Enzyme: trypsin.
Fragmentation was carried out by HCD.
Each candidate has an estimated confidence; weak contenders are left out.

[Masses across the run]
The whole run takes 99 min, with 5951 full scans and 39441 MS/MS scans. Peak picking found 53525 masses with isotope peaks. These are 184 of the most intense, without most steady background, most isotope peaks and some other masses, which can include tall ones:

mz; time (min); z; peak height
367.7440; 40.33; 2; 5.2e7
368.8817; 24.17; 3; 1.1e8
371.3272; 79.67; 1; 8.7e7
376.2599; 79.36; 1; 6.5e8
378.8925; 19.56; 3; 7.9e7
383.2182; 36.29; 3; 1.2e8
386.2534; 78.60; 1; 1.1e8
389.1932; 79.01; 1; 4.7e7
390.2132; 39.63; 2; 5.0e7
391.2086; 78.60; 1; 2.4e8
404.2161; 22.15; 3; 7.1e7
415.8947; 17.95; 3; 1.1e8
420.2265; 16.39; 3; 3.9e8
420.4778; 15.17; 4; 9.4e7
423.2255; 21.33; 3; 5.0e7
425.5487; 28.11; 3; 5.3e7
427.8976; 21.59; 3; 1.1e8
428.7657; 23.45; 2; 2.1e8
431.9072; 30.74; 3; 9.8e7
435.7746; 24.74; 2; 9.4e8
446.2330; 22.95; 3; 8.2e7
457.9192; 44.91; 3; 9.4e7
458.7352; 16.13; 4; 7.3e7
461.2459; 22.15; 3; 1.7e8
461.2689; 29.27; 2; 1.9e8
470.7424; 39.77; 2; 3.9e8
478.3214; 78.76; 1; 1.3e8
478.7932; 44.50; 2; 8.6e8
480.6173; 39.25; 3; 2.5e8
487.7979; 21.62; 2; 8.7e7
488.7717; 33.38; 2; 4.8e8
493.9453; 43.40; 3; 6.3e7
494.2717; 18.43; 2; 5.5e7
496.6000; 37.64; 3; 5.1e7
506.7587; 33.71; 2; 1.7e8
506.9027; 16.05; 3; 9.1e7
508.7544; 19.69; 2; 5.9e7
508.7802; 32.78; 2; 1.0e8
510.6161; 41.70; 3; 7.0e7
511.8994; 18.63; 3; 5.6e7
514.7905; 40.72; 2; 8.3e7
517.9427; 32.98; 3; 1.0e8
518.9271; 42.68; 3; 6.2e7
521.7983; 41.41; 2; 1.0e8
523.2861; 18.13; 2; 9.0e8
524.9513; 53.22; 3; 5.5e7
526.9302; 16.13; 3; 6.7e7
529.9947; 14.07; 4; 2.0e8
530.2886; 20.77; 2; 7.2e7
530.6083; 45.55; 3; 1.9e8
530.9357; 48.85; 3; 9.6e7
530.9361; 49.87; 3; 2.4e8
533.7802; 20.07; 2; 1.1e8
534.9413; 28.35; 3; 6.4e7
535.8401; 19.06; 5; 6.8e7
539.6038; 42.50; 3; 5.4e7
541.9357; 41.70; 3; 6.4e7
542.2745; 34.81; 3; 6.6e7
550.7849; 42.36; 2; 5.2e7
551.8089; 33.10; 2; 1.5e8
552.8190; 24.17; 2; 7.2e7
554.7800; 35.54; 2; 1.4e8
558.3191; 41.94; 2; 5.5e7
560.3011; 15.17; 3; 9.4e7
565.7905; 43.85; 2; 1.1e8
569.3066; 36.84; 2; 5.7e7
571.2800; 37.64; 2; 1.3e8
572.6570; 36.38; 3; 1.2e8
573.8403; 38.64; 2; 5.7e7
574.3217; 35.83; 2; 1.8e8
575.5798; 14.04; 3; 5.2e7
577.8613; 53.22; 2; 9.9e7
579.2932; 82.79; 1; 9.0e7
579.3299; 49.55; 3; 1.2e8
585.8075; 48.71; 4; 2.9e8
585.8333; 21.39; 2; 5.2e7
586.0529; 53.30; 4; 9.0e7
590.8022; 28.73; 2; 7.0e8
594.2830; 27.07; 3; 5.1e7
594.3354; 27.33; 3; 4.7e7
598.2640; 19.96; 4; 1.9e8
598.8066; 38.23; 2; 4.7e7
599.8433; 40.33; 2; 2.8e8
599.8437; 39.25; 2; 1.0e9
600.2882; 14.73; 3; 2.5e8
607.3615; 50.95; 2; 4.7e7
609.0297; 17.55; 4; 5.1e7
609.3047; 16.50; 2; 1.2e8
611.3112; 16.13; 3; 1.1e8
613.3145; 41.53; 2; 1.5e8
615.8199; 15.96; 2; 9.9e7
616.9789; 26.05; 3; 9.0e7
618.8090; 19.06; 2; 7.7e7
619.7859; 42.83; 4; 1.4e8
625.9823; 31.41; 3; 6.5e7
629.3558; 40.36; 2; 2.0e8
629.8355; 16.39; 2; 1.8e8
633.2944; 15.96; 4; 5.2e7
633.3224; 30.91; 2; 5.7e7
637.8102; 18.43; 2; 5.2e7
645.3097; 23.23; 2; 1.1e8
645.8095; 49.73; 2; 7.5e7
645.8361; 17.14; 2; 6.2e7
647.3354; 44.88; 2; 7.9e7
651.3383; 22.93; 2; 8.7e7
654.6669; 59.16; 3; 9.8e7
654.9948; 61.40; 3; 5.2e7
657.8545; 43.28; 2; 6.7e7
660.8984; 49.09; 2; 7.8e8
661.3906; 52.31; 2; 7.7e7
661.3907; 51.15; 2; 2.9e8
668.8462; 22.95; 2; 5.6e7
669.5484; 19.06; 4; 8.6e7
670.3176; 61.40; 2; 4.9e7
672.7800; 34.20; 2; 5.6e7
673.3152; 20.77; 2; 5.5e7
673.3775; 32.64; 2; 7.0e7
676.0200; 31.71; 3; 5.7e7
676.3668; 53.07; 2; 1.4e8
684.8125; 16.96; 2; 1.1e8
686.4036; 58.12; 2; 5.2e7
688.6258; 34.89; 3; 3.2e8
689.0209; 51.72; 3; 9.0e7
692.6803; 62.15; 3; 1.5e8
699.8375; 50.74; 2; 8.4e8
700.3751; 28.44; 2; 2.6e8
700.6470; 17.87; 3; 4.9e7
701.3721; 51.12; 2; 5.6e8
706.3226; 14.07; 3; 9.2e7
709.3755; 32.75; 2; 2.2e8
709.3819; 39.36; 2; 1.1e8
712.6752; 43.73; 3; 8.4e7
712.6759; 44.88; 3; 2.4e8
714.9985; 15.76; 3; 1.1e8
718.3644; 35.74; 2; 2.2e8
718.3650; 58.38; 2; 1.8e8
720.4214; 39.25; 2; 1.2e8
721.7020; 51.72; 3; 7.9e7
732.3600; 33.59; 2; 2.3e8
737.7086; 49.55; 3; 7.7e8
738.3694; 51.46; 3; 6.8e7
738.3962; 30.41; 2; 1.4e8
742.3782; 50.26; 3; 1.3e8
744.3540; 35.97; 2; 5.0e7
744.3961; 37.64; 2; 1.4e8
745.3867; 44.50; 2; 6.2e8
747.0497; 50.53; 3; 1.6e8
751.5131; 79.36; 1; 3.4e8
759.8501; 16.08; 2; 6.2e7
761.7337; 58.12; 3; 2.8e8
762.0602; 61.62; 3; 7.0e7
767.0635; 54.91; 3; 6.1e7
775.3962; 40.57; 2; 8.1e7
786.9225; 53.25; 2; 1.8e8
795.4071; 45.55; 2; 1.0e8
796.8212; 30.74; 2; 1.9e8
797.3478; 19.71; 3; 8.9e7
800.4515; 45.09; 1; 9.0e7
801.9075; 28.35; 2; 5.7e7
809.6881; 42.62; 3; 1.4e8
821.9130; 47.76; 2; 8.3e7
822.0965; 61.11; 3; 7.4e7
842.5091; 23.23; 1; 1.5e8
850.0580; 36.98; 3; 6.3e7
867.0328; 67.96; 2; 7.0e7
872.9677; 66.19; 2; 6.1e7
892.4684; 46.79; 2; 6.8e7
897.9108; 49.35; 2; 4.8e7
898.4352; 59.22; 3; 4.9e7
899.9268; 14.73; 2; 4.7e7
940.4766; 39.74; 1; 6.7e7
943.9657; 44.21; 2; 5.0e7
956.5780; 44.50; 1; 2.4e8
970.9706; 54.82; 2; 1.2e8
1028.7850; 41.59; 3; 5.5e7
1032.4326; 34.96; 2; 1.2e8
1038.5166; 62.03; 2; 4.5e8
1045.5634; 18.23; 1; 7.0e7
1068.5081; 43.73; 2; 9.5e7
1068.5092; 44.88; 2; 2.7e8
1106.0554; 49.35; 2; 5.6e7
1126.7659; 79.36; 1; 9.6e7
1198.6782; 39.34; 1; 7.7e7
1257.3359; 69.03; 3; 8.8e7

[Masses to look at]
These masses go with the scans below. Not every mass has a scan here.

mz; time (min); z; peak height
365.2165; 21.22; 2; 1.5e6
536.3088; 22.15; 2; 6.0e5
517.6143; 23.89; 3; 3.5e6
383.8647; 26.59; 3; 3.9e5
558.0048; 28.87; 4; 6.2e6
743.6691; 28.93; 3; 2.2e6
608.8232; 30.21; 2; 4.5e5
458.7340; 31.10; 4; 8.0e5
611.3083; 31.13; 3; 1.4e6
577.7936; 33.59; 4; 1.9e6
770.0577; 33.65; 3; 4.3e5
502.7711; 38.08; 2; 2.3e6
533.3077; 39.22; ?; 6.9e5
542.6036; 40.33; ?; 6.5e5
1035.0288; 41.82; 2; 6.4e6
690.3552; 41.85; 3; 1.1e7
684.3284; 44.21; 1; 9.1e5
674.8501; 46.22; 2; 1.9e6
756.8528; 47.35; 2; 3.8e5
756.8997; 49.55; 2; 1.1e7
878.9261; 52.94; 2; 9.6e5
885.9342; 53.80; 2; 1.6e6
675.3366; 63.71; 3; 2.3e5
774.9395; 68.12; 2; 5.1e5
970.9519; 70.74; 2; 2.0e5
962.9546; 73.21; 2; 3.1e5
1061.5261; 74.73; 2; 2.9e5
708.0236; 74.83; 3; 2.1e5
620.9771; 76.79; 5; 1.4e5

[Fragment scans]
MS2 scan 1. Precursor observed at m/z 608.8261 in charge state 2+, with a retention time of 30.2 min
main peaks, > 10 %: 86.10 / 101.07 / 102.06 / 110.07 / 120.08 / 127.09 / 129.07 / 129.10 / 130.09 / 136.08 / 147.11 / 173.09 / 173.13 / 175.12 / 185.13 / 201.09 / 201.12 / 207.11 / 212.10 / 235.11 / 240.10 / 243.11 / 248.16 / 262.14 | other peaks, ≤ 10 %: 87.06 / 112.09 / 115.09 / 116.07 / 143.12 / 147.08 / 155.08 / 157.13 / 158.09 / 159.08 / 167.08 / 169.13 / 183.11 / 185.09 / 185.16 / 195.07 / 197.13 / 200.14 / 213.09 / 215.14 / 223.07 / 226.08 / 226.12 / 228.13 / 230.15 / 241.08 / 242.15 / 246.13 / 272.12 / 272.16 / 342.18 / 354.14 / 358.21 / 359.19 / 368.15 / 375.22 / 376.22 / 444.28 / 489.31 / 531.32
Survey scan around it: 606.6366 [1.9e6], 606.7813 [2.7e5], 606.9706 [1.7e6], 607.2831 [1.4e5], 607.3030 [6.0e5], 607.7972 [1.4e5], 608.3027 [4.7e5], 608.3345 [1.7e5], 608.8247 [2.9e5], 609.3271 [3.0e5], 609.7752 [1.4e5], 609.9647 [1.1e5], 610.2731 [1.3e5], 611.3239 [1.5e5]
Matched peaks: y1 (147.11), y4 (444.28), y5 (531.32), b2 (201.12), b3 (272.16), y1-H2O (129.10), y1-NH3 (130.09), b2-H2O (183.11), a2 (173.13), int(AEA) (272.12), imm(L/I) (86.10), imm(E) (102.06)
Assignment: SLAEAVDSPSLK (confidence 80%)

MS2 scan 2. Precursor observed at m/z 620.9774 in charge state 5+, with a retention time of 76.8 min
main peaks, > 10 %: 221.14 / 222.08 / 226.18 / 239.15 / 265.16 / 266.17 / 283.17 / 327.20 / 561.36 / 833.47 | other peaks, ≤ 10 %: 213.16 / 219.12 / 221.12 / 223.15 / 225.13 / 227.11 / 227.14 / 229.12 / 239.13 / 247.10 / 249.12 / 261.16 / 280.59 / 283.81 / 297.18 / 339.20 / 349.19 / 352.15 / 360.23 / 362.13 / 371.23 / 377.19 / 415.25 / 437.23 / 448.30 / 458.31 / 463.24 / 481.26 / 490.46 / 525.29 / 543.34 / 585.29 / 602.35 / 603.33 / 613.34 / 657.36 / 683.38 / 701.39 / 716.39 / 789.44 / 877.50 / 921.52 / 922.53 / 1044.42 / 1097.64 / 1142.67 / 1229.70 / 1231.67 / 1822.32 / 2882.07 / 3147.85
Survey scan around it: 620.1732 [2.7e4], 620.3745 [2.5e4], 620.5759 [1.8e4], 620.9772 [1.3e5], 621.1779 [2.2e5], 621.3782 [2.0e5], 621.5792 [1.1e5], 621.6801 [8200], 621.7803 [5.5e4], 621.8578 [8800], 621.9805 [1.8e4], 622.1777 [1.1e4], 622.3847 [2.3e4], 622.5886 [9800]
Matched peaks: none
Assignment: not identified

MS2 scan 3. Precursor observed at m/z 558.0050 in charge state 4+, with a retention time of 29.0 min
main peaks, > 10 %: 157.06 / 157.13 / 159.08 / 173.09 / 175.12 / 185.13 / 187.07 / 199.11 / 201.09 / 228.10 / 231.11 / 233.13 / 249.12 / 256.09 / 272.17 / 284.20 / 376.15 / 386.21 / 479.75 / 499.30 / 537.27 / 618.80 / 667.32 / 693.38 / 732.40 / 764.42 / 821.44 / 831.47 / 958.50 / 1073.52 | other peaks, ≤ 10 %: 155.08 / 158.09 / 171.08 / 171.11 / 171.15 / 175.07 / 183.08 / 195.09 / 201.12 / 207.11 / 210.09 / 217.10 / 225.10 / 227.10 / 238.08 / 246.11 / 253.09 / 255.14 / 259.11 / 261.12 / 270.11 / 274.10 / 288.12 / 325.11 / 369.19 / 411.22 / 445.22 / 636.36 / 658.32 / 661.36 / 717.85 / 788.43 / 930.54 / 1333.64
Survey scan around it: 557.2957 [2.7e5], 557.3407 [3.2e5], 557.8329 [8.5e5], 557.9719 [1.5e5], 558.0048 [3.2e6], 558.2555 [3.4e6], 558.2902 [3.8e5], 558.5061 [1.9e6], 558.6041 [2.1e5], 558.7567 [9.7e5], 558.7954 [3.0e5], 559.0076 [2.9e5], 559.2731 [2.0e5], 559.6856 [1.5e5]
Matched peaks: y1 (175.12), y2 (272.17), y3 (386.21), y4 (499.30), y5 (636.36), y6 (693.38), y7 (764.42), y8 (821.44), y8^2 (411.22), y9 (958.50), y9^2 (479.75), y10 (1073.52), y10^2 (537.27), y11^2 (618.80), y12 (1333.64), y12^2 (667.32), y12^3 (445.22), y13^2 (717.85), b2 (187.07), b3 (274.10), y1-NH3 (158.09), y2-NH3 (255.14), y3-NH3 (369.19), y12-H2O^2 (658.32), b3-H2O (256.09), a2 (159.08), a3 (246.11), int(SS-H2O) (157.06), int(TP-CO) (171.11), int(AE-CO) (173.09), int(SS) (175.07), int(AE-H2O) (183.08), int(HG) (195.09), int(TP) (199.11), int(AE) (201.09), int(DH-CO) (225.10), int(PY-CO) (233.13), int(DH) (253.09), int(PY) (261.12), int(SAE-H2O) (270.11), int(SAE) (288.12), int(PYD) (376.15)
Assignment: DASSAEFSTPYDHGAGHINPR (confidence 99%)
Apparently also in the isolation window: AIVVAAQLSSR [z=2] - b2 (185.13), b3 (284.20), y6 (661.36), y7 (732.40), y8 (831.47), y9 (930.54)

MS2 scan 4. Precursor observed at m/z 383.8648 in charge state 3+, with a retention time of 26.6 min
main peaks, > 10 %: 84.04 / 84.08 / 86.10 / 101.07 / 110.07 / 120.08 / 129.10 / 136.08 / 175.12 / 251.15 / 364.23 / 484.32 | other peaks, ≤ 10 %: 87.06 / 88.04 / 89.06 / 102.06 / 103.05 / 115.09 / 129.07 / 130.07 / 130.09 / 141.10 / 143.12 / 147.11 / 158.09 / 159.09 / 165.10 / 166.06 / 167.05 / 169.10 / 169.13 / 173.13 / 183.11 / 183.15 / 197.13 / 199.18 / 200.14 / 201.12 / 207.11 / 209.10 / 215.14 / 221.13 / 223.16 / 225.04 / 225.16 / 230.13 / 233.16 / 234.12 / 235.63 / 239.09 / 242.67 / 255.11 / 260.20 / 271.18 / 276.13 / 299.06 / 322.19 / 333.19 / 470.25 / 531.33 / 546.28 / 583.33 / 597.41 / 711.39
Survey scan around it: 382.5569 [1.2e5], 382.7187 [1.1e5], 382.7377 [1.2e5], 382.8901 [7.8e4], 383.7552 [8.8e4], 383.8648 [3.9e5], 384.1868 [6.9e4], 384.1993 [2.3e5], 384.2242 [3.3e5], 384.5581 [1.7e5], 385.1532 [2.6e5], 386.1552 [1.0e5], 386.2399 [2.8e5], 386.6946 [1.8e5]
Matched peaks: y1 (175.12), y3 (333.19), y4 (470.25), y4^2 (235.63), y5 (583.33), y6 (711.39), y1-NH3 (158.09), int(HA) (209.10), int(IH-CO) (223.16), int(IH) (251.15), int(IHA) (322.19), imm(Q-NH3) (84.04), imm(L/I) (86.10), imm(Q) (101.07), imm(H) (110.07), imm(F) (120.08)
Assignment: FGSFQIHASR (confidence 99%)

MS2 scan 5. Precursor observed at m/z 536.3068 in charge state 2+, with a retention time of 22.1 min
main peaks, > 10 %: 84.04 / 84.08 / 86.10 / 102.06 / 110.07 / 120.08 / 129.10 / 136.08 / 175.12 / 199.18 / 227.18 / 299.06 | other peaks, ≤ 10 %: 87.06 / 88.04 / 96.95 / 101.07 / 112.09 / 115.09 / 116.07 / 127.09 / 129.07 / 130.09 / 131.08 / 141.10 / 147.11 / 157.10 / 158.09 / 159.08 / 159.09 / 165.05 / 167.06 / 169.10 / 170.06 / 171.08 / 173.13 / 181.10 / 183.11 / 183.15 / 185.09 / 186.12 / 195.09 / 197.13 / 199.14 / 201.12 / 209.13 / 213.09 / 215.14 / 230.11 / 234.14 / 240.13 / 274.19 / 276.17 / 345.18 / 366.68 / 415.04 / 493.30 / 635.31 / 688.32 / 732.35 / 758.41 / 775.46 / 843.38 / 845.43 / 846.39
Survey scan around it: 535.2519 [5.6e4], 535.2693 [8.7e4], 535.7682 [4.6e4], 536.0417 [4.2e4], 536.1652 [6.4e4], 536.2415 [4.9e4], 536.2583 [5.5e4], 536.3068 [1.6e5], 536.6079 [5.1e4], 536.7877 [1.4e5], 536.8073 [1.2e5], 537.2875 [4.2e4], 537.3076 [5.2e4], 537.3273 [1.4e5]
Matched peaks: y1 (147.11), y2 (234.14), y6 (635.31), y7 (732.35), y7^2 (366.68), b2 (227.18), y1-H2O (129.10), y1-NH3 (130.09), y3-NH3 (345.18), a2 (199.18), imm(Q-NH3) (84.04), imm(K-NH3) (84.08), imm(L/I) (86.10), imm(D) (88.04), imm(Q) (101.07)
Assignment: ILLPASDQSK (confidence 70%)

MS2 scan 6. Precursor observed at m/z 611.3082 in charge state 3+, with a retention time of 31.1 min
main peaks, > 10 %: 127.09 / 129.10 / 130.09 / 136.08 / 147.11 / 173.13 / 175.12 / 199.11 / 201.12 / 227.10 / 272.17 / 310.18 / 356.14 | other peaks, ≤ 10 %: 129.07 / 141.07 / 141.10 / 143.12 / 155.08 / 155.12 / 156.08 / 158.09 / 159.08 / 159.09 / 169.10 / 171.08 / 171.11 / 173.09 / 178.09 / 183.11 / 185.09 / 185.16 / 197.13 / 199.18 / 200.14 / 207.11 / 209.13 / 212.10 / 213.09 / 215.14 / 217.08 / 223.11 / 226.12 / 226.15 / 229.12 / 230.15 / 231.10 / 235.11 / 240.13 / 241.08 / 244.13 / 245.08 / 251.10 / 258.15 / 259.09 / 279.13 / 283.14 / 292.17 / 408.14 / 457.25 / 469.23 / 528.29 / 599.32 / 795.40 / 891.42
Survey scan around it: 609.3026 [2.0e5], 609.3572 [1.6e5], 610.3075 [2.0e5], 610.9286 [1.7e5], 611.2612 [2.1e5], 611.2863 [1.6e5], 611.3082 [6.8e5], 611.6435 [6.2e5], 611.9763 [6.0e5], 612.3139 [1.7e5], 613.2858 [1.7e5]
Matched peaks: y1 (147.11), y2 (310.18), y3 (457.25), y4 (528.29), y5 (599.32), y7 (891.42), b2 (226.15), y1-H2O (129.10), y1-NH3 (130.09), y2-H2O (292.17), b2-NH3 (209.13), b3-H2O^2 (169.10), int(PEE) (356.14), int(DEY) (408.14), int(PEEI) (469.23), imm(Y) (136.08)
Assignment: KPEEITKDEYAAFYK (confidence 99%)

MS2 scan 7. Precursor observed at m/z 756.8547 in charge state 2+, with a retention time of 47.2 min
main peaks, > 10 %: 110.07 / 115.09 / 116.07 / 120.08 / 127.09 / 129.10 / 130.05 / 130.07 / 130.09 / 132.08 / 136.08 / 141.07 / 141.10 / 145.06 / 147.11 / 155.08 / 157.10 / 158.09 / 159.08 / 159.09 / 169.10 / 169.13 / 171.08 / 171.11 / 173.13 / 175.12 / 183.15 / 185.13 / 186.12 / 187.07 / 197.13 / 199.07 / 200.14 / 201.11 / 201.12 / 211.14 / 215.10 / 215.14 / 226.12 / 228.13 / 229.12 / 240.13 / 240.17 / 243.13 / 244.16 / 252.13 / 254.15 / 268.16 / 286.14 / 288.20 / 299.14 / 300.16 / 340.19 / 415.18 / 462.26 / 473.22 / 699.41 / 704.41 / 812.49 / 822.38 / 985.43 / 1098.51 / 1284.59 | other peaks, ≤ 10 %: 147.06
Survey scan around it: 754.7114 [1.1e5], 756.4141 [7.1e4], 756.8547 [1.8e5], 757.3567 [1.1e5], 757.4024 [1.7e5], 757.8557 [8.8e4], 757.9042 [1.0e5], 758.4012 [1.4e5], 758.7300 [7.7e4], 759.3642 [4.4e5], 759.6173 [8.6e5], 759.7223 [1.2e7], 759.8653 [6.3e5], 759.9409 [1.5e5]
Matched peaks: y1 (175.12), y2 (288.20), y4 (462.26), y7 (822.38), y8 (985.43), y9 (1098.51), y11 (1284.59), b2 (229.12), b3 (286.14), b4 (415.18), y1-NH3 (158.09), a2 (201.12), int(LGE) (300.16), imm(Y) (136.08)
Assignment: DLGELYGC(cam)E(me)SSLR (confidence 90%)

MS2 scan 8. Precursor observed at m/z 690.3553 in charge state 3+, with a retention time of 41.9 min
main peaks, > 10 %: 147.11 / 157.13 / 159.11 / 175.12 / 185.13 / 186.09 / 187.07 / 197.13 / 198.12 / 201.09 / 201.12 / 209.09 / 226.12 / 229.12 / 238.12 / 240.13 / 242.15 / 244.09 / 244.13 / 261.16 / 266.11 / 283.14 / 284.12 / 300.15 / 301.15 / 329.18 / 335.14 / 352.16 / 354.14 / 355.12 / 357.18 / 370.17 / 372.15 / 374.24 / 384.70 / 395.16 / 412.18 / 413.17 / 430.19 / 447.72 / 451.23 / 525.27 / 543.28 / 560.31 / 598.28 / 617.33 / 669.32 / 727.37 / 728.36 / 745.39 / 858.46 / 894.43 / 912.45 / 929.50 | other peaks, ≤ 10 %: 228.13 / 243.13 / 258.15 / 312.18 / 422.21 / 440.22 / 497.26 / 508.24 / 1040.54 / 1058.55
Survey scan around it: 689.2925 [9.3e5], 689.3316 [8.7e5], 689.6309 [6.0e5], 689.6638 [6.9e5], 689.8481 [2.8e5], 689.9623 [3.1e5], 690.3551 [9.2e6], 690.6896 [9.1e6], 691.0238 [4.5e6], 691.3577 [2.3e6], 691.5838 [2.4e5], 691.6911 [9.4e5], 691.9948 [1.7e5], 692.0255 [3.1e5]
Matched peaks: y1 (147.11), y2 (261.16), y3 (374.24), y5 (560.31), y6 (617.33), y7 (745.39), y8 (858.46), y9 (929.50), y10 (1058.55), b2 (301.15), b3 (430.19), b4 (543.28), b6^2 (384.70), y2-NH3 (244.13), y7-H2O (727.37), y7-NH3 (728.36), y10-H2O (1040.54), b2-H2O (283.14), b2-NH3 (284.12), b3-H2O (412.18), b4-H2O (525.27), b8-H2O (894.43), b8-H2O^2 (447.72), int(AL-CO) (157.13), int(AL) (185.13), int(QG) (186.09), int(GE) (187.07), int(PQ-CO) (198.12), int(EA) (201.09), int(VE-CO) (201.12), int(PQ) (226.12), int(IN) (228.13), int(VE) (229.12), int(KE-H2O) (240.13), int(LQ) (242.15), int(EL) (243.13), int(GGE) (244.09), int(KE) (258.15), int(VEA) (300.15), int(EIN) (357.18), int(PQGS) (370.17), int(QGGE) (372.15), int(PQGSVE) (598.28)
Assignment: (carb)-EKELPQGSVEALQGGEINK (confidence 85%); or EK(carb)ELPQGSVEALQGGEINK (confidence 5%)
These differ only in where the modification sits.

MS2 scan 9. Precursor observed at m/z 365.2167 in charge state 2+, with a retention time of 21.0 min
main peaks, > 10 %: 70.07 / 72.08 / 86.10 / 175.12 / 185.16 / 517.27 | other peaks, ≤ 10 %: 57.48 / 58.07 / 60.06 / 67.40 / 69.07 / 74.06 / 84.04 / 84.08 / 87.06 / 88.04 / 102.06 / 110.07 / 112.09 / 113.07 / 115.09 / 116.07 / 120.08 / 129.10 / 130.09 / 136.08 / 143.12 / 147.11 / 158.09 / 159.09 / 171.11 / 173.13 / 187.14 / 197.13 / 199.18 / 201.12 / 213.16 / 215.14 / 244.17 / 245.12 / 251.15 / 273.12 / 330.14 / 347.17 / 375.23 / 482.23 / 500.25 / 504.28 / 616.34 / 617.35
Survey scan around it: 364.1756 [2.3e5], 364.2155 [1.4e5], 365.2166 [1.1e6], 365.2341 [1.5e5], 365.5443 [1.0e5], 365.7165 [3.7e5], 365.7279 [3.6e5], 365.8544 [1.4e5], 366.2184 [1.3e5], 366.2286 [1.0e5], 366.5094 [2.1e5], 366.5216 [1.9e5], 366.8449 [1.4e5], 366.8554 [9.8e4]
Matched peaks: y1 (175.12), y3 (347.17), y5 (517.27), y6 (616.34), b2 (213.16), y1-NH3 (158.09), y2-NH3 (273.12), y3-NH3 (330.14), y5-NH3 (500.25), a2 (185.16), int(GL-CO) (143.12), int(GL) (171.11), imm(V) (72.08), imm(L/I) (86.10), imm(D) (88.04), imm(R-NH3) (112.09)
Assignment: LVGLGDR (confidence 85%)

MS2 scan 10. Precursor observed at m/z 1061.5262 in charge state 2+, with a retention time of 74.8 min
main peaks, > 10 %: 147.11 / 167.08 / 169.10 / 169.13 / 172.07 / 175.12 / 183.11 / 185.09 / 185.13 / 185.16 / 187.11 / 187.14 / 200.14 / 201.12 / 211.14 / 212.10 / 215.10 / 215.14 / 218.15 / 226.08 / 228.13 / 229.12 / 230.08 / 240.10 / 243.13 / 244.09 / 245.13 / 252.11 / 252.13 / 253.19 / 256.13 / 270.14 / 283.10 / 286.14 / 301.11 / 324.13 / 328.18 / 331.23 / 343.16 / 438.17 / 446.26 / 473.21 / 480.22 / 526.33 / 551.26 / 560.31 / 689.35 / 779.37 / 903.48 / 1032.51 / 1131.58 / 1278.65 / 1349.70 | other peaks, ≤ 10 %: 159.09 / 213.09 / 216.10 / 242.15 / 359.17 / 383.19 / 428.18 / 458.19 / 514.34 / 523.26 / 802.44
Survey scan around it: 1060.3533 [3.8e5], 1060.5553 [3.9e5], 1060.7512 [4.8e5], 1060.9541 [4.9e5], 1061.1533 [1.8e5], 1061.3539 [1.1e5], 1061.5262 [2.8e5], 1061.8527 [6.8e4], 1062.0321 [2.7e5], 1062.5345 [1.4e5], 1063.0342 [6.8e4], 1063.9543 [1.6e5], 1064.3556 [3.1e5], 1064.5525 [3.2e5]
Matched peaks: y1 (147.11), y2 (218.15), y3 (331.23), y4 (446.26), y5 (560.31), y6 (689.35), y7 (802.44), y8 (903.48), y9 (1032.51), y10 (1131.58), y11 (1278.65), y12 (1349.70), b2 (215.10), b3 (328.18), y2-H2O (200.14), y2-NH3 (201.12), a2 (187.11), int(LDG) (286.14), int(NDL) (343.16)
Assignment: DVLDGSSVAFVETLENDLAK (confidence 99%)

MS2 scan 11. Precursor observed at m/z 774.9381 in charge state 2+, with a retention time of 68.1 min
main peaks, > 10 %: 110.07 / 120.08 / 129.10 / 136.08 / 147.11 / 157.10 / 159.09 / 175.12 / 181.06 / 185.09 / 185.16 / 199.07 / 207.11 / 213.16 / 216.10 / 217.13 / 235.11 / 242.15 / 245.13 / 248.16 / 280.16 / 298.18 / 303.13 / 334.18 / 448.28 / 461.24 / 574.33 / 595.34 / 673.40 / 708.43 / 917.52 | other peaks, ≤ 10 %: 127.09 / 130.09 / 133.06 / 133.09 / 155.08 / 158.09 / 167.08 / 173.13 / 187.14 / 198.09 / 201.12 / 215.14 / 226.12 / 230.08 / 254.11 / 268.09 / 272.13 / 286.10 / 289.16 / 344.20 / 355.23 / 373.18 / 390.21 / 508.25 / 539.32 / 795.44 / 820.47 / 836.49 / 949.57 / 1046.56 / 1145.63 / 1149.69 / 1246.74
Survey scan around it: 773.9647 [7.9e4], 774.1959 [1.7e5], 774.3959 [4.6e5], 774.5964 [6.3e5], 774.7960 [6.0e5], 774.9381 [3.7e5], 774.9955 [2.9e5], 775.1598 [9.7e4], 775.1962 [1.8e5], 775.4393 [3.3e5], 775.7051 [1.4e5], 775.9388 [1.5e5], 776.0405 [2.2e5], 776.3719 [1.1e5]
Matched peaks: y1 (147.11), y2 (248.16), y4 (448.28), y5 (595.34), y6 (708.43), y7 (836.49), y8 (949.57), y10 (1149.69), y11 (1246.74), b2 (216.10), b3 (303.13), y1-H2O (129.10), y1-NH3 (130.09), b2-H2O (198.09), b2-NH3 (199.07), b3-NH3 (286.10), int(PSL-H2O) (280.16), int(PSL) (298.18), int(LLQ) (355.23), int(PSLLQ) (539.32), imm(F) (120.08)
Assignment: SQSPSLLQLFSLTK (confidence 99%)

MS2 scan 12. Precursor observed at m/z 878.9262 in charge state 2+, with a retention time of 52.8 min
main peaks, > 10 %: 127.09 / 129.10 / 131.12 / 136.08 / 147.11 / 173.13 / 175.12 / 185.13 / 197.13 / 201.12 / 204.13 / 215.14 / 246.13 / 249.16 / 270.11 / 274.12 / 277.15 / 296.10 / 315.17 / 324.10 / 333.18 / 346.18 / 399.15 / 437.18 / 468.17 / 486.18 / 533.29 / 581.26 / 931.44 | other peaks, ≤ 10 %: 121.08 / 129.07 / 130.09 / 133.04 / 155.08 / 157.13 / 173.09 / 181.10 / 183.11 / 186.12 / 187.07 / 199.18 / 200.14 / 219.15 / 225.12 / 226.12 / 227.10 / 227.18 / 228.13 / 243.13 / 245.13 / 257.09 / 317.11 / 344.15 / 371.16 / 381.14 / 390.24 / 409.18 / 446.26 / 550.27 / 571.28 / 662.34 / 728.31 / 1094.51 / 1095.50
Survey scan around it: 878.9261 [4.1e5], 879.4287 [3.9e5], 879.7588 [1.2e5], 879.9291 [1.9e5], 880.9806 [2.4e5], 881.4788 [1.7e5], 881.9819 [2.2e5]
Matched peaks: y1 (147.11), y2 (204.13), y3 (333.18), y4 (446.26), y5 (533.29), y6 (662.34), y9 (931.44), y10 (1094.51), b2 (274.12), b3 (437.18), b4 (550.27), y1-H2O (129.10), y1-NH3 (130.09), y2-H2O (186.12), y3-H2O (315.17), a2 (246.13), a3 (409.18), int(PGD) (270.11), int(YIL) (390.24), int(PGDE) (399.15), int(PGDES) (486.18), imm(C(cam)) (133.04), imm(Y) (136.08)
Assignment: IC(cam)YILYPGDESIEGK (confidence 99%)

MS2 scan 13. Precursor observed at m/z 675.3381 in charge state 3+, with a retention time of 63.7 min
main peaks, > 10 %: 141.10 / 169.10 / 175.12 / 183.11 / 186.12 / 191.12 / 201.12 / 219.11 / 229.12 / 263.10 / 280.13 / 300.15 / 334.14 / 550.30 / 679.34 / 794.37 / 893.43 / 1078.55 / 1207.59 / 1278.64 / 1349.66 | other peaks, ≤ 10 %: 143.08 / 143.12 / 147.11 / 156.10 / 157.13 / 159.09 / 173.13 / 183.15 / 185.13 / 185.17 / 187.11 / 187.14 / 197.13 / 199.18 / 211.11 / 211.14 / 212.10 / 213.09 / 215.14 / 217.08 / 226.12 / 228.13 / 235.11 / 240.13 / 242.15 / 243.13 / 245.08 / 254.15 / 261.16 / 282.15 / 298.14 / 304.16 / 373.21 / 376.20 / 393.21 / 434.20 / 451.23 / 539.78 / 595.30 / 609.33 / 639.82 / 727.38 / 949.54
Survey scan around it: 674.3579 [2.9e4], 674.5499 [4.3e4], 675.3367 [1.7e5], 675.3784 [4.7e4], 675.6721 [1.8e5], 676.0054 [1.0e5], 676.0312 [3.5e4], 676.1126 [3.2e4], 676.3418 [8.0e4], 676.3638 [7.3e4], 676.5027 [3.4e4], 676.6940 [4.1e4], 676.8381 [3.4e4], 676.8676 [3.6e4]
Matched peaks: y1 (175.12), y2 (304.16), y3 (451.23), y3^2 (226.12), y4 (550.30), y5 (679.34), y6 (794.37), y7 (893.43), y8 (1078.55), y8^2 (539.78), y9 (1207.59), y10 (1278.64), y10^2 (639.82), y11 (1349.66), b2 (229.12), b3 (300.15), y3-NH3 (434.20), y9-H2O^2 (595.30), b2-H2O (211.11), b3-H2O (282.15), a2 (201.12), int(AA) (143.08), int(IA-CO) (157.13), int(IA) (185.13), int(AF-CO) (191.12), int(DE-CO) (217.08), int(AF) (219.11), int(FD-CO) (235.11), int(DE) (245.08), int(FD) (263.10), int(AFD) (334.14)
Assignment: EVAFDIAAEK(cam)VDEVFER (confidence 90%)

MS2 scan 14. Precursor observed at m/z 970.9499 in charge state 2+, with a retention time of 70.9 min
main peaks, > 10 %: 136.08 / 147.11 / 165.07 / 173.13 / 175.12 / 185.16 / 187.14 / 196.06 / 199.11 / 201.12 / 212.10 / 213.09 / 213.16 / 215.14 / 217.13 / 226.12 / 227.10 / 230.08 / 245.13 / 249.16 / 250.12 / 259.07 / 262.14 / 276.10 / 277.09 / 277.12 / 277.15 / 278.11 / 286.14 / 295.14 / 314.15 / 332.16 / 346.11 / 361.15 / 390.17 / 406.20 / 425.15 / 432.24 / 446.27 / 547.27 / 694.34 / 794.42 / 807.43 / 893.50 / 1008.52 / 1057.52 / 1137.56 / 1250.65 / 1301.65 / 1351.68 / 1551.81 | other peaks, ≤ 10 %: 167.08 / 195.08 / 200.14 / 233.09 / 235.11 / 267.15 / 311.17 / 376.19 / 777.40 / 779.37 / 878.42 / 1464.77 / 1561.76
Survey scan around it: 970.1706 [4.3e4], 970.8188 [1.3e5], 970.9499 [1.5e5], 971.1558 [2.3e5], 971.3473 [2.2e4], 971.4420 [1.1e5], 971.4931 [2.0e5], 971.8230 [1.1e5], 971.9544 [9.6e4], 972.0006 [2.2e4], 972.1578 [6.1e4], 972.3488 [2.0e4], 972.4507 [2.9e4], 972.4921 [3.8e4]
Matched peaks: y1 (147.11), y2 (262.14), y4 (432.24), y5 (547.27), y6 (694.34), y7 (807.43), y9 (1057.52), y11 (1301.65), b2 (277.15), b3 (406.20), a2 (249.16), int(DGL) (286.14), int(SPF-H2O) (314.15), int(SPF) (332.16), int(LFD) (376.19), int(IEM(ox)) (390.17), imm(Y) (136.08)
Assignment: YIEM(ox)SPFSYLFDGLDK (confidence 99%)

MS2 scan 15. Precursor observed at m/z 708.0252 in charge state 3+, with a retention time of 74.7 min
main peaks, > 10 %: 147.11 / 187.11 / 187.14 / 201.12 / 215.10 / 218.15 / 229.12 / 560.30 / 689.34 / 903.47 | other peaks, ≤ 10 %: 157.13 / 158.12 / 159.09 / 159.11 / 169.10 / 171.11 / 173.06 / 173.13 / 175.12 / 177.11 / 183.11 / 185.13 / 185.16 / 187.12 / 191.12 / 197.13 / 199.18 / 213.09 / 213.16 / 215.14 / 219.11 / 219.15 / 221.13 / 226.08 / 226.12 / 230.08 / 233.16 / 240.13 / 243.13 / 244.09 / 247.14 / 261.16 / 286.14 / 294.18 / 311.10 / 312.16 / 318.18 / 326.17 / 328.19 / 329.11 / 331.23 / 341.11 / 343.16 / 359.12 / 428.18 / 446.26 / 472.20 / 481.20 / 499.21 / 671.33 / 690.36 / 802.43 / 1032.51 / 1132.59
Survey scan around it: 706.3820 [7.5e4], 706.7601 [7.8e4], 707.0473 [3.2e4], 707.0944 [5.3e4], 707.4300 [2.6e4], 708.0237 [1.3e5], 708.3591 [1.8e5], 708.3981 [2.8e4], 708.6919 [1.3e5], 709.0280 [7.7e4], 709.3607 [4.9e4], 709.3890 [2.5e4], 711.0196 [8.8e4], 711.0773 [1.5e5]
Same neutral mass as scan 10, in a different charge state and at about the same time. Shared peaks include that scan's y2, y3, y4, y5, y6, y7, y8 and y9.
Matched peaks: y1 (147.11), y2 (218.15), y3 (331.23), y4 (446.26), y5 (560.30), y6 (689.34), y7 (802.43), y8 (903.47), y9 (1032.51), b2 (215.10), b3 (328.19), y2-NH3 (201.12), y6-H2O (671.33), a2 (187.11), int(LA-CO) (157.13), int(VA) (171.11), int(DG) (173.06), int(LA) (185.13), int(VL-CO) (185.16), int(TL-CO) (187.14), int(AF-CO) (191.12), int(TL-H2O) (197.13), int(VL) (213.16), int(TL) (215.14), int(AF) (219.11), int(FV-CO) (219.15), int(EN-H2O) (226.08), int(LD) (229.12), int(ND) (230.08), int(LE) (243.13), int(EN) (244.09), int(FV) (247.14), int(LDG) (286.14), int(VAF) (318.18), int(END-H2O) (341.11), int(NDL) (343.16), int(END) (359.12), int(LEND) (472.20)
Assignment: DVLDGSSVAFVETLENDLAK (confidence 99%)

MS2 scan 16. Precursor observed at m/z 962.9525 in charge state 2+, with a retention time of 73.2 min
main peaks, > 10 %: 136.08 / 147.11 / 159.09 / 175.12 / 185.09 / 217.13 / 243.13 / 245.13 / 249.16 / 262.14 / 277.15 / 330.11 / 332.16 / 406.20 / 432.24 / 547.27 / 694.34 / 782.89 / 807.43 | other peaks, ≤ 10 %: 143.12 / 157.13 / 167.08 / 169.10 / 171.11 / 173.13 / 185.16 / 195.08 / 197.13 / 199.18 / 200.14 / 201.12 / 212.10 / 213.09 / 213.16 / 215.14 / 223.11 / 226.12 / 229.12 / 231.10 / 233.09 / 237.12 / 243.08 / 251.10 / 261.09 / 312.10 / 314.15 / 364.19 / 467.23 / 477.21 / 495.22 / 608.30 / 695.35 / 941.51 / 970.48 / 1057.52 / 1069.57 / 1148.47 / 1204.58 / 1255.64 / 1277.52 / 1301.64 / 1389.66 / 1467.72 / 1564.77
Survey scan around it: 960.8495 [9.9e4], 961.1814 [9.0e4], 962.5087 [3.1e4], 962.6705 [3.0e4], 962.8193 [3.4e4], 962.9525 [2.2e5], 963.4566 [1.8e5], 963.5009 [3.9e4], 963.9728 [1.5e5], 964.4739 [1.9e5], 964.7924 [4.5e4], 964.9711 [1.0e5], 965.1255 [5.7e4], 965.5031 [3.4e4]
Against scan 14, the neutral mass is about 15.99 Da lighter. Shared peaks include scan 14's y1, y2, y4, y5, y6, y7, y9 and y11.
Matched peaks: y1 (147.11), y2 (262.14), y4 (432.24), y5 (547.27), y6 (694.34), y7 (807.43), y8 (970.48), y9 (1057.52), y10 (1204.58), y11 (1301.64), b2 (277.15), b3 (406.20), a2 (249.16), int(GL-CO) (143.12), int(SP-H2O) (167.08), int(GL) (171.11), int(SP) (185.09), int(LD-CO) (201.12), int(IE-CO) (215.14), int(PF-CO) (217.13), int(SY-CO) (223.11), int(LD) (229.12), int(EM-CO) (233.09), int(EM-H2O) (243.08), int(IE) (243.13), int(PF) (245.13), int(SY) (251.10), int(EM) (261.09), int(SPF-H2O) (314.15), int(SPF) (332.16), int(SYL) (364.19), int(PFSY) (495.22), int(PFSYL) (608.30), imm(Y) (136.08)
Assignment: YIEMSPFSYLFDGLDK (confidence 99%)

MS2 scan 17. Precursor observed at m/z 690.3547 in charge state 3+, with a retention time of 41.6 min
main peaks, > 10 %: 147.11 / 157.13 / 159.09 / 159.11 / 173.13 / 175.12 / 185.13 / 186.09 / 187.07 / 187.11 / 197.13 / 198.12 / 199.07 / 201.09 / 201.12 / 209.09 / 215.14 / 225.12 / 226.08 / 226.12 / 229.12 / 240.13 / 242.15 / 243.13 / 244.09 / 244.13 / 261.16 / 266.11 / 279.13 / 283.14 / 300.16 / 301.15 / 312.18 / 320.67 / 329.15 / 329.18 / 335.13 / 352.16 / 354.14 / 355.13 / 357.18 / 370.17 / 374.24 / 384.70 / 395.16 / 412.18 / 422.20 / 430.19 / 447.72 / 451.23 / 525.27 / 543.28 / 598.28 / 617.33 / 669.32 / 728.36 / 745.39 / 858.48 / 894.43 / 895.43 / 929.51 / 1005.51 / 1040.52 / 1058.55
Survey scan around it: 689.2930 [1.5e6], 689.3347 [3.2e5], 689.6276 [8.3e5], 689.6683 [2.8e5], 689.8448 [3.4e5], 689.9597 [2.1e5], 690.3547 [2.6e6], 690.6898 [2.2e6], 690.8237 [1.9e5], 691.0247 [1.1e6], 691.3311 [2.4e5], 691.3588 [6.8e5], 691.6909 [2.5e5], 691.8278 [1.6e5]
The same precursor as scan 8 and at about the same time. Recurring here: that scan's y1, y2, y3, y6, y7, y8, y9 and y10.
Matched peaks: y1 (147.11), y2 (261.16), y3 (374.24), y6 (617.33), y7 (745.39), y8 (858.48), y9 (929.51), y10 (1058.55), b2 (301.15), b3 (430.19), b4 (543.28), b5^2 (320.67), b6^2 (384.70), y2-NH3 (244.13), y7-NH3 (728.36), b2-H2O (283.14), b3-H2O (412.18), b4-H2O (525.27), b8-H2O (894.43), b8-NH3 (895.43), b8-H2O^2 (447.72), int(AL-CO) (157.13), int(SV-CO) (159.11), int(AL) (185.13), int(QG) (186.09), int(GE) (187.07), int(SV) (187.11), int(PQ-CO) (198.12), int(EA) (201.09), int(VE-CO) (201.12), int(EL-CO) (215.14), int(EL-H2O) (225.12), int(GGE-H2O) (226.08), int(PQ) (226.12), int(VE) (229.12), int(LQ) (242.15), int(EL) (243.13), int(GGE) (244.09), int(VEA) (300.16), int(EIN) (357.18), int(PQGS) (370.17), int(PQGSVE) (598.28)
Assignment: (carb)-EKELPQGSVEALQGGEINK (confidence 60%); or EK(carb)ELPQGSVEALQGGEINK (confidence 30%)
These differ only in where the modification sits.

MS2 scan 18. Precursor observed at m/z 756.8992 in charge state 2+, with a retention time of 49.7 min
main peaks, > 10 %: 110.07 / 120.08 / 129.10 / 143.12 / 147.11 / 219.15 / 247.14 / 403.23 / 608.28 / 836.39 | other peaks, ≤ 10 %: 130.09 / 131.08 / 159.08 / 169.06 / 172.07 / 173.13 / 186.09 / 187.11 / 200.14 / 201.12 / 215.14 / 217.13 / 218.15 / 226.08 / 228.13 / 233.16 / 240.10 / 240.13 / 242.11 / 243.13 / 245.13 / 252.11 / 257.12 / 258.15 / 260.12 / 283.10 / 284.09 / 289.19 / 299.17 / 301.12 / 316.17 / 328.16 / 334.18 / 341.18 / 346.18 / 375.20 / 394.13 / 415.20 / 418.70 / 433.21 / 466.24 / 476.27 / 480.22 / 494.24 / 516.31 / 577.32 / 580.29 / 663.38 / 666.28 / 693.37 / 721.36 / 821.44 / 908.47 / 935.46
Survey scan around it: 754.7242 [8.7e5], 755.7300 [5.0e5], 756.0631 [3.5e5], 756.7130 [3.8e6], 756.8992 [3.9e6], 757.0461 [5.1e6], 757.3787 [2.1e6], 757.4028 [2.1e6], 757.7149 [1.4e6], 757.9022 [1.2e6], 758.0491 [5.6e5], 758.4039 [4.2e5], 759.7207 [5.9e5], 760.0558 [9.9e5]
Matched peaks: y1 (147.11), y4 (476.27), y5 (577.32), y7 (821.44), y8 (908.47), b2 (247.14), b3 (334.18), y1-H2O (129.10), y1-NH3 (130.09), y2-H2O (258.15), b3-H2O (316.17), a2 (219.15), int(SA-CO) (131.08), int(SA) (159.08), int(TV-CO) (173.13), int(VS) (187.11), int(TV) (201.12), int(LE-CO) (215.14), int(PF-CO) (217.13), int(SAT-H2O) (242.11), int(LE) (243.13), int(PF) (245.13), int(SAT) (260.12), int(PFT-H2O) (328.16), int(PFT) (346.18), int(SPFT) (433.21), imm(F) (120.08)
Assignment: FVSATVSPFTSLEK (confidence 99%)

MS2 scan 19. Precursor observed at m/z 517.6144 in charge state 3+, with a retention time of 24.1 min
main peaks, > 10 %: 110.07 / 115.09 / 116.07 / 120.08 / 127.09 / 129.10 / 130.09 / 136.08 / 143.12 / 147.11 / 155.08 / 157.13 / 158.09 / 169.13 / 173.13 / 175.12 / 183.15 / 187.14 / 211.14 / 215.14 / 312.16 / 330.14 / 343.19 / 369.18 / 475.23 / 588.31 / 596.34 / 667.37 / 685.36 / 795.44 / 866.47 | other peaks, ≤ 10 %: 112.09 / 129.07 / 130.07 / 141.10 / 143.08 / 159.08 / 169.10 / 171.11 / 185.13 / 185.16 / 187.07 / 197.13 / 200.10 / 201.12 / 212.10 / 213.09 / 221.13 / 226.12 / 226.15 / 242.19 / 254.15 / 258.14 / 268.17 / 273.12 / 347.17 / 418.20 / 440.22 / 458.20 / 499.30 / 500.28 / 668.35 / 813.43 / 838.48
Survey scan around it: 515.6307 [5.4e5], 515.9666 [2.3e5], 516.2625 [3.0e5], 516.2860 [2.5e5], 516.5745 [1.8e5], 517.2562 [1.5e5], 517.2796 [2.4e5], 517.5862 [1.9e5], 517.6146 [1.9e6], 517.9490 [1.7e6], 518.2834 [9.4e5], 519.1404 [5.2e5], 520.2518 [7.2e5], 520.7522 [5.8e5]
Matched peaks: y1 (175.12), y3 (347.17), y4 (418.20), y5 (475.23), y6 (588.31), y7 (685.36), y7^2 (343.19), y9 (813.43), b6 (596.34), b7 (667.37), b9 (795.44), b10 (866.47), y1-NH3 (158.09), y2-NH3 (273.12), y3-NH3 (330.14), y5-NH3 (458.20), b2-NH3 (211.14), b3-NH3 (268.17), a10 (838.48), int(AA-CO) (115.09), int(GP-CO) (127.09), int(AG) (129.07), int(AP-CO) (141.10), int(AA) (143.08), int(LG-CO) (143.12), int(GP) (155.08), int(DA-CO) (159.08), int(AP) (169.10), int(PV-CO) (169.13), int(LG) (171.11), int(DA) (187.07), int(PV) (197.13), int(AAG) (200.10), int(GAP) (226.12), int(VGP) (254.15), int(PVD) (312.16), int(GPVD) (369.18), imm(R-NH3) (112.09)
Assignment: KVGPVDAAGAPLGAGDR (confidence 99%)

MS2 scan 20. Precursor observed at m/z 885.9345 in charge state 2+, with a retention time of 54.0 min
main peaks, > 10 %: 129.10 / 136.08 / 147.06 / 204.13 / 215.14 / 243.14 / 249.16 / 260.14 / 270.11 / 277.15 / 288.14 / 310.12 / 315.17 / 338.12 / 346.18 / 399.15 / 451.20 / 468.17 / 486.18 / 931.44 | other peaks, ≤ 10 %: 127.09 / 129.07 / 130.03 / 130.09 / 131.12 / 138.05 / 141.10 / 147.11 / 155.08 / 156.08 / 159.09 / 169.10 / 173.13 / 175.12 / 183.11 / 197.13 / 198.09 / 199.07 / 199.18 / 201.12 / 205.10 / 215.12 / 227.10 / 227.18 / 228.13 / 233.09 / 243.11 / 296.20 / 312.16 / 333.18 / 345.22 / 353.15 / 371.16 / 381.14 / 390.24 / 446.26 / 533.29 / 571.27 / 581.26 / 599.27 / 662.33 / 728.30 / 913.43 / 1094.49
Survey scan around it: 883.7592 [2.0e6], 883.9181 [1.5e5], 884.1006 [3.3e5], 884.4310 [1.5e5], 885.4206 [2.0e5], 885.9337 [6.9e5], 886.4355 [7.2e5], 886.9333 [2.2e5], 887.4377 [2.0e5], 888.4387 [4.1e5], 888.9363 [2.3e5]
Compared with scan 12, the neutral mass is about 14.02 Da heavier. Recurring here: scan 12's y1, y2, y3, y4, y5, y6, y9 and y10. Moved by the same mass: that scan's b2 to 288.14, b3 to 451.20.
Matched peaks: y1 (147.11), y2 (204.13), y3 (333.18), y4 (446.26), y5 (533.29), y6 (662.33), y9 (931.44), y10 (1094.49), b2 (288.14), b3 (451.20), y1-H2O (129.10), y1-NH3 (130.09), y3-H2O (315.17), y9-H2O (913.43), a2 (260.14), int(PG-CO) (127.09), int(PG) (155.08), int(SI-CO) (173.13), int(SI-H2O) (183.11), int(IL-CO) (199.18), int(SI) (201.12), int(IE-CO) (215.14), int(IL) (227.18), int(IE) (243.14), int(YI-CO) (249.16), int(PGD) (270.11), int(YI) (277.15), int(C(pam)Y-CO) (310.12), int(C(pam)Y) (338.12), int(YIL) (390.24), int(PGDE) (399.15), int(PGDES) (486.18), int(PGDESI) (599.27), imm(Y) (136.08)
Assignment: IC(pam)YILYPGDESIEGK (confidence 75%)

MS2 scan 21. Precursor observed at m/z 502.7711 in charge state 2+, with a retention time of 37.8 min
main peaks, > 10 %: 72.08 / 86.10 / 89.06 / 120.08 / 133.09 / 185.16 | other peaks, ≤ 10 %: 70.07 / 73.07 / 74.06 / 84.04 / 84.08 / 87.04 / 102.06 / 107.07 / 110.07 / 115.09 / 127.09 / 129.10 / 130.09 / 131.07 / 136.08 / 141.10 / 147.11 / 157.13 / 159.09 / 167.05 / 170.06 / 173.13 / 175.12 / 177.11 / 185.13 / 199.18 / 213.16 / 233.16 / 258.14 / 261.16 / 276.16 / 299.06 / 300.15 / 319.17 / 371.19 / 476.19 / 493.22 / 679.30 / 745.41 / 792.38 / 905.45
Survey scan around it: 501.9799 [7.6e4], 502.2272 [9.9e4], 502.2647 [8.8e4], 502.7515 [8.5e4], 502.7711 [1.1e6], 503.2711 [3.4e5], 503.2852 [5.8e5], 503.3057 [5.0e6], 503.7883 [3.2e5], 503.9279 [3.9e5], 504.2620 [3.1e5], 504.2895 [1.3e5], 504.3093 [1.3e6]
Matched peaks: y1 (175.12), y4 (493.22), y5 (679.30), y6 (792.38), b2 (213.16), y4-NH3 (476.19), a2 (185.16), imm(V) (72.08), imm(T) (74.06), imm(L/I) (86.10), imm(W) (159.09)
Assignment: VLLWC(cam)GTR (confidence 85%)

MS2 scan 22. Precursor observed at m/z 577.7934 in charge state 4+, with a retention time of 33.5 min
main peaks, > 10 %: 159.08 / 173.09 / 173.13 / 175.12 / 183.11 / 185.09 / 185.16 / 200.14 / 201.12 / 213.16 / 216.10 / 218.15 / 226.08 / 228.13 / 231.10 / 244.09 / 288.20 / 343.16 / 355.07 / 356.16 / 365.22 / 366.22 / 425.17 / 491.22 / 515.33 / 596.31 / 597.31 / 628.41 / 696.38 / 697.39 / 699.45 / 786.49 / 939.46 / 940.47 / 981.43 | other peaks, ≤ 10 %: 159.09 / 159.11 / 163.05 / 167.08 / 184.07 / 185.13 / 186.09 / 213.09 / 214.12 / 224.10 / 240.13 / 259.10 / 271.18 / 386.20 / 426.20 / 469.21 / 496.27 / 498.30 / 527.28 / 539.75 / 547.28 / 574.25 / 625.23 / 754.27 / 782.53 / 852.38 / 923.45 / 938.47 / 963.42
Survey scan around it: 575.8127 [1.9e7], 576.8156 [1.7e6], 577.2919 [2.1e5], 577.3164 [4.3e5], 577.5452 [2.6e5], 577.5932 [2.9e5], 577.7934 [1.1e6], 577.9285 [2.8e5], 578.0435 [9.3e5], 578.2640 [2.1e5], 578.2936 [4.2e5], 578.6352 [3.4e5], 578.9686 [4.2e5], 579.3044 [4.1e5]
Matched peaks: y1 (175.12), y2 (288.20), y4 (515.33), y5 (628.41), y6 (699.45), y7 (786.49), b8 (852.38), b9 (981.43), b9^2 (491.22), b10^2 (539.75), y2-NH3 (271.18), y4-NH3 (498.30), b9-H2O (963.42), b11-H2O^2 (574.25), int(DGA) (244.09), int(SGN) (259.10), int(PSGN) (356.16), int(SAIN) (386.20)
Assignment: VKEDHDGAEPSGNSVSAINLIR (confidence 90%)

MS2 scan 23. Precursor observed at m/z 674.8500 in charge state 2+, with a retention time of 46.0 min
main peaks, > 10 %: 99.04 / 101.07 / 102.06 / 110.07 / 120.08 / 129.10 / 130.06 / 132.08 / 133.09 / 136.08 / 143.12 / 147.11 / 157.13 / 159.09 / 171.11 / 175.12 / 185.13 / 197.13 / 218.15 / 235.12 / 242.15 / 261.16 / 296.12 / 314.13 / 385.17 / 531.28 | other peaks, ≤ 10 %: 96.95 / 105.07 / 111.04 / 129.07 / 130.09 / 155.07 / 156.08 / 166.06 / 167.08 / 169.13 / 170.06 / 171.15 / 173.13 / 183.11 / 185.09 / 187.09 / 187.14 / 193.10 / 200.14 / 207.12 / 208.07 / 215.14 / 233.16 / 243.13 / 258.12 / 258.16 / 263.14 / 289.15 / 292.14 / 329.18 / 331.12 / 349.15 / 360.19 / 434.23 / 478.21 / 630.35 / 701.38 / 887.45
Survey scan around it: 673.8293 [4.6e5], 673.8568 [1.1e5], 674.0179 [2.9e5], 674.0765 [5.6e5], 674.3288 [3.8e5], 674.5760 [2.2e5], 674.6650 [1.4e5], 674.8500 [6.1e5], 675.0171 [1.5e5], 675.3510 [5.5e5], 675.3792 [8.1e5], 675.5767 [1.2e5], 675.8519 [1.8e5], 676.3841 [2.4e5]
Matched peaks: y1 (147.11), y2 (218.15), y4 (434.23), y5 (531.28), y6 (630.35), y7 (701.38), b2 (171.11), b3 (242.15), y1-H2O (129.10), y1-NH3 (130.09), y2-H2O (200.14), y3-H2O (329.18), a2 (143.12), int(PSE-H2O) (296.12), int(PSE) (314.13), int(PSEA) (385.17), int(AGYW) (478.21), imm(E) (102.06), imm(Y) (136.08), imm(W) (159.09)
Assignment: GLAGYWAVPSEAK (confidence 99%)

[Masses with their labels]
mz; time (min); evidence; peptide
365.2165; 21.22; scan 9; LVGLGDR
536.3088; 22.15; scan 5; ILLPASDQSK (uncertain)
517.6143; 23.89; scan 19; KVGPVDAAGAPLGAGDR
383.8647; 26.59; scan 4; FGSFQIHASR
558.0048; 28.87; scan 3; DASSAEFSTPYDHGAGHINPR
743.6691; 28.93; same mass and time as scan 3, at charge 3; DASSAEFSTPYDHGAGHINPR
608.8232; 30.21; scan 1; SLAEAVDSPSLK (uncertain)
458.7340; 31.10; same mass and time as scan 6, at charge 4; KPEEITKDEYAAFYK
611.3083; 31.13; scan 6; KPEEITKDEYAAFYK
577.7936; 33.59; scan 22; VKEDHDGAEPSGNSVSAINLIR
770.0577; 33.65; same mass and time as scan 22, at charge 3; VKEDHDGAEPSGNSVSAINLIR
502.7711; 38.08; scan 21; VLLWC(cam)GTR
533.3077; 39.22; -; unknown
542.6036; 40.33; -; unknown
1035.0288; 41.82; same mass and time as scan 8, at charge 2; (carb)-EKELPQGSVEALQGGEINK (site uncertain)
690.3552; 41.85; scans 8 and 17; (carb)-EKELPQGSVEALQGGEINK (site uncertain)
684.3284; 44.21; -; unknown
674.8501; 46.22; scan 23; GLAGYWAVPSEAK
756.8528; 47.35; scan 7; DLGELYGC(cam)E(me)SSLR
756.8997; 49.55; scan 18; FVSATVSPFTSLEK
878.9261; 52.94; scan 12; IC(cam)YILYPGDESIEGK
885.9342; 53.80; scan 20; IC(pam)YILYPGDESIEGK (uncertain)
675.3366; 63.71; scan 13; EVAFDIAAEK(cam)VDEVFER
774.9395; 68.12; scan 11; SQSPSLLQLFSLTK
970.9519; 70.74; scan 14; YIEM(ox)SPFSYLFDGLDK
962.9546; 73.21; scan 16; YIEMSPFSYLFDGLDK
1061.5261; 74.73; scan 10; DVLDGSSVAFVETLENDLAK
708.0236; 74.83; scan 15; DVLDGSSVAFVETLENDLAK
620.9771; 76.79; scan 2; unknown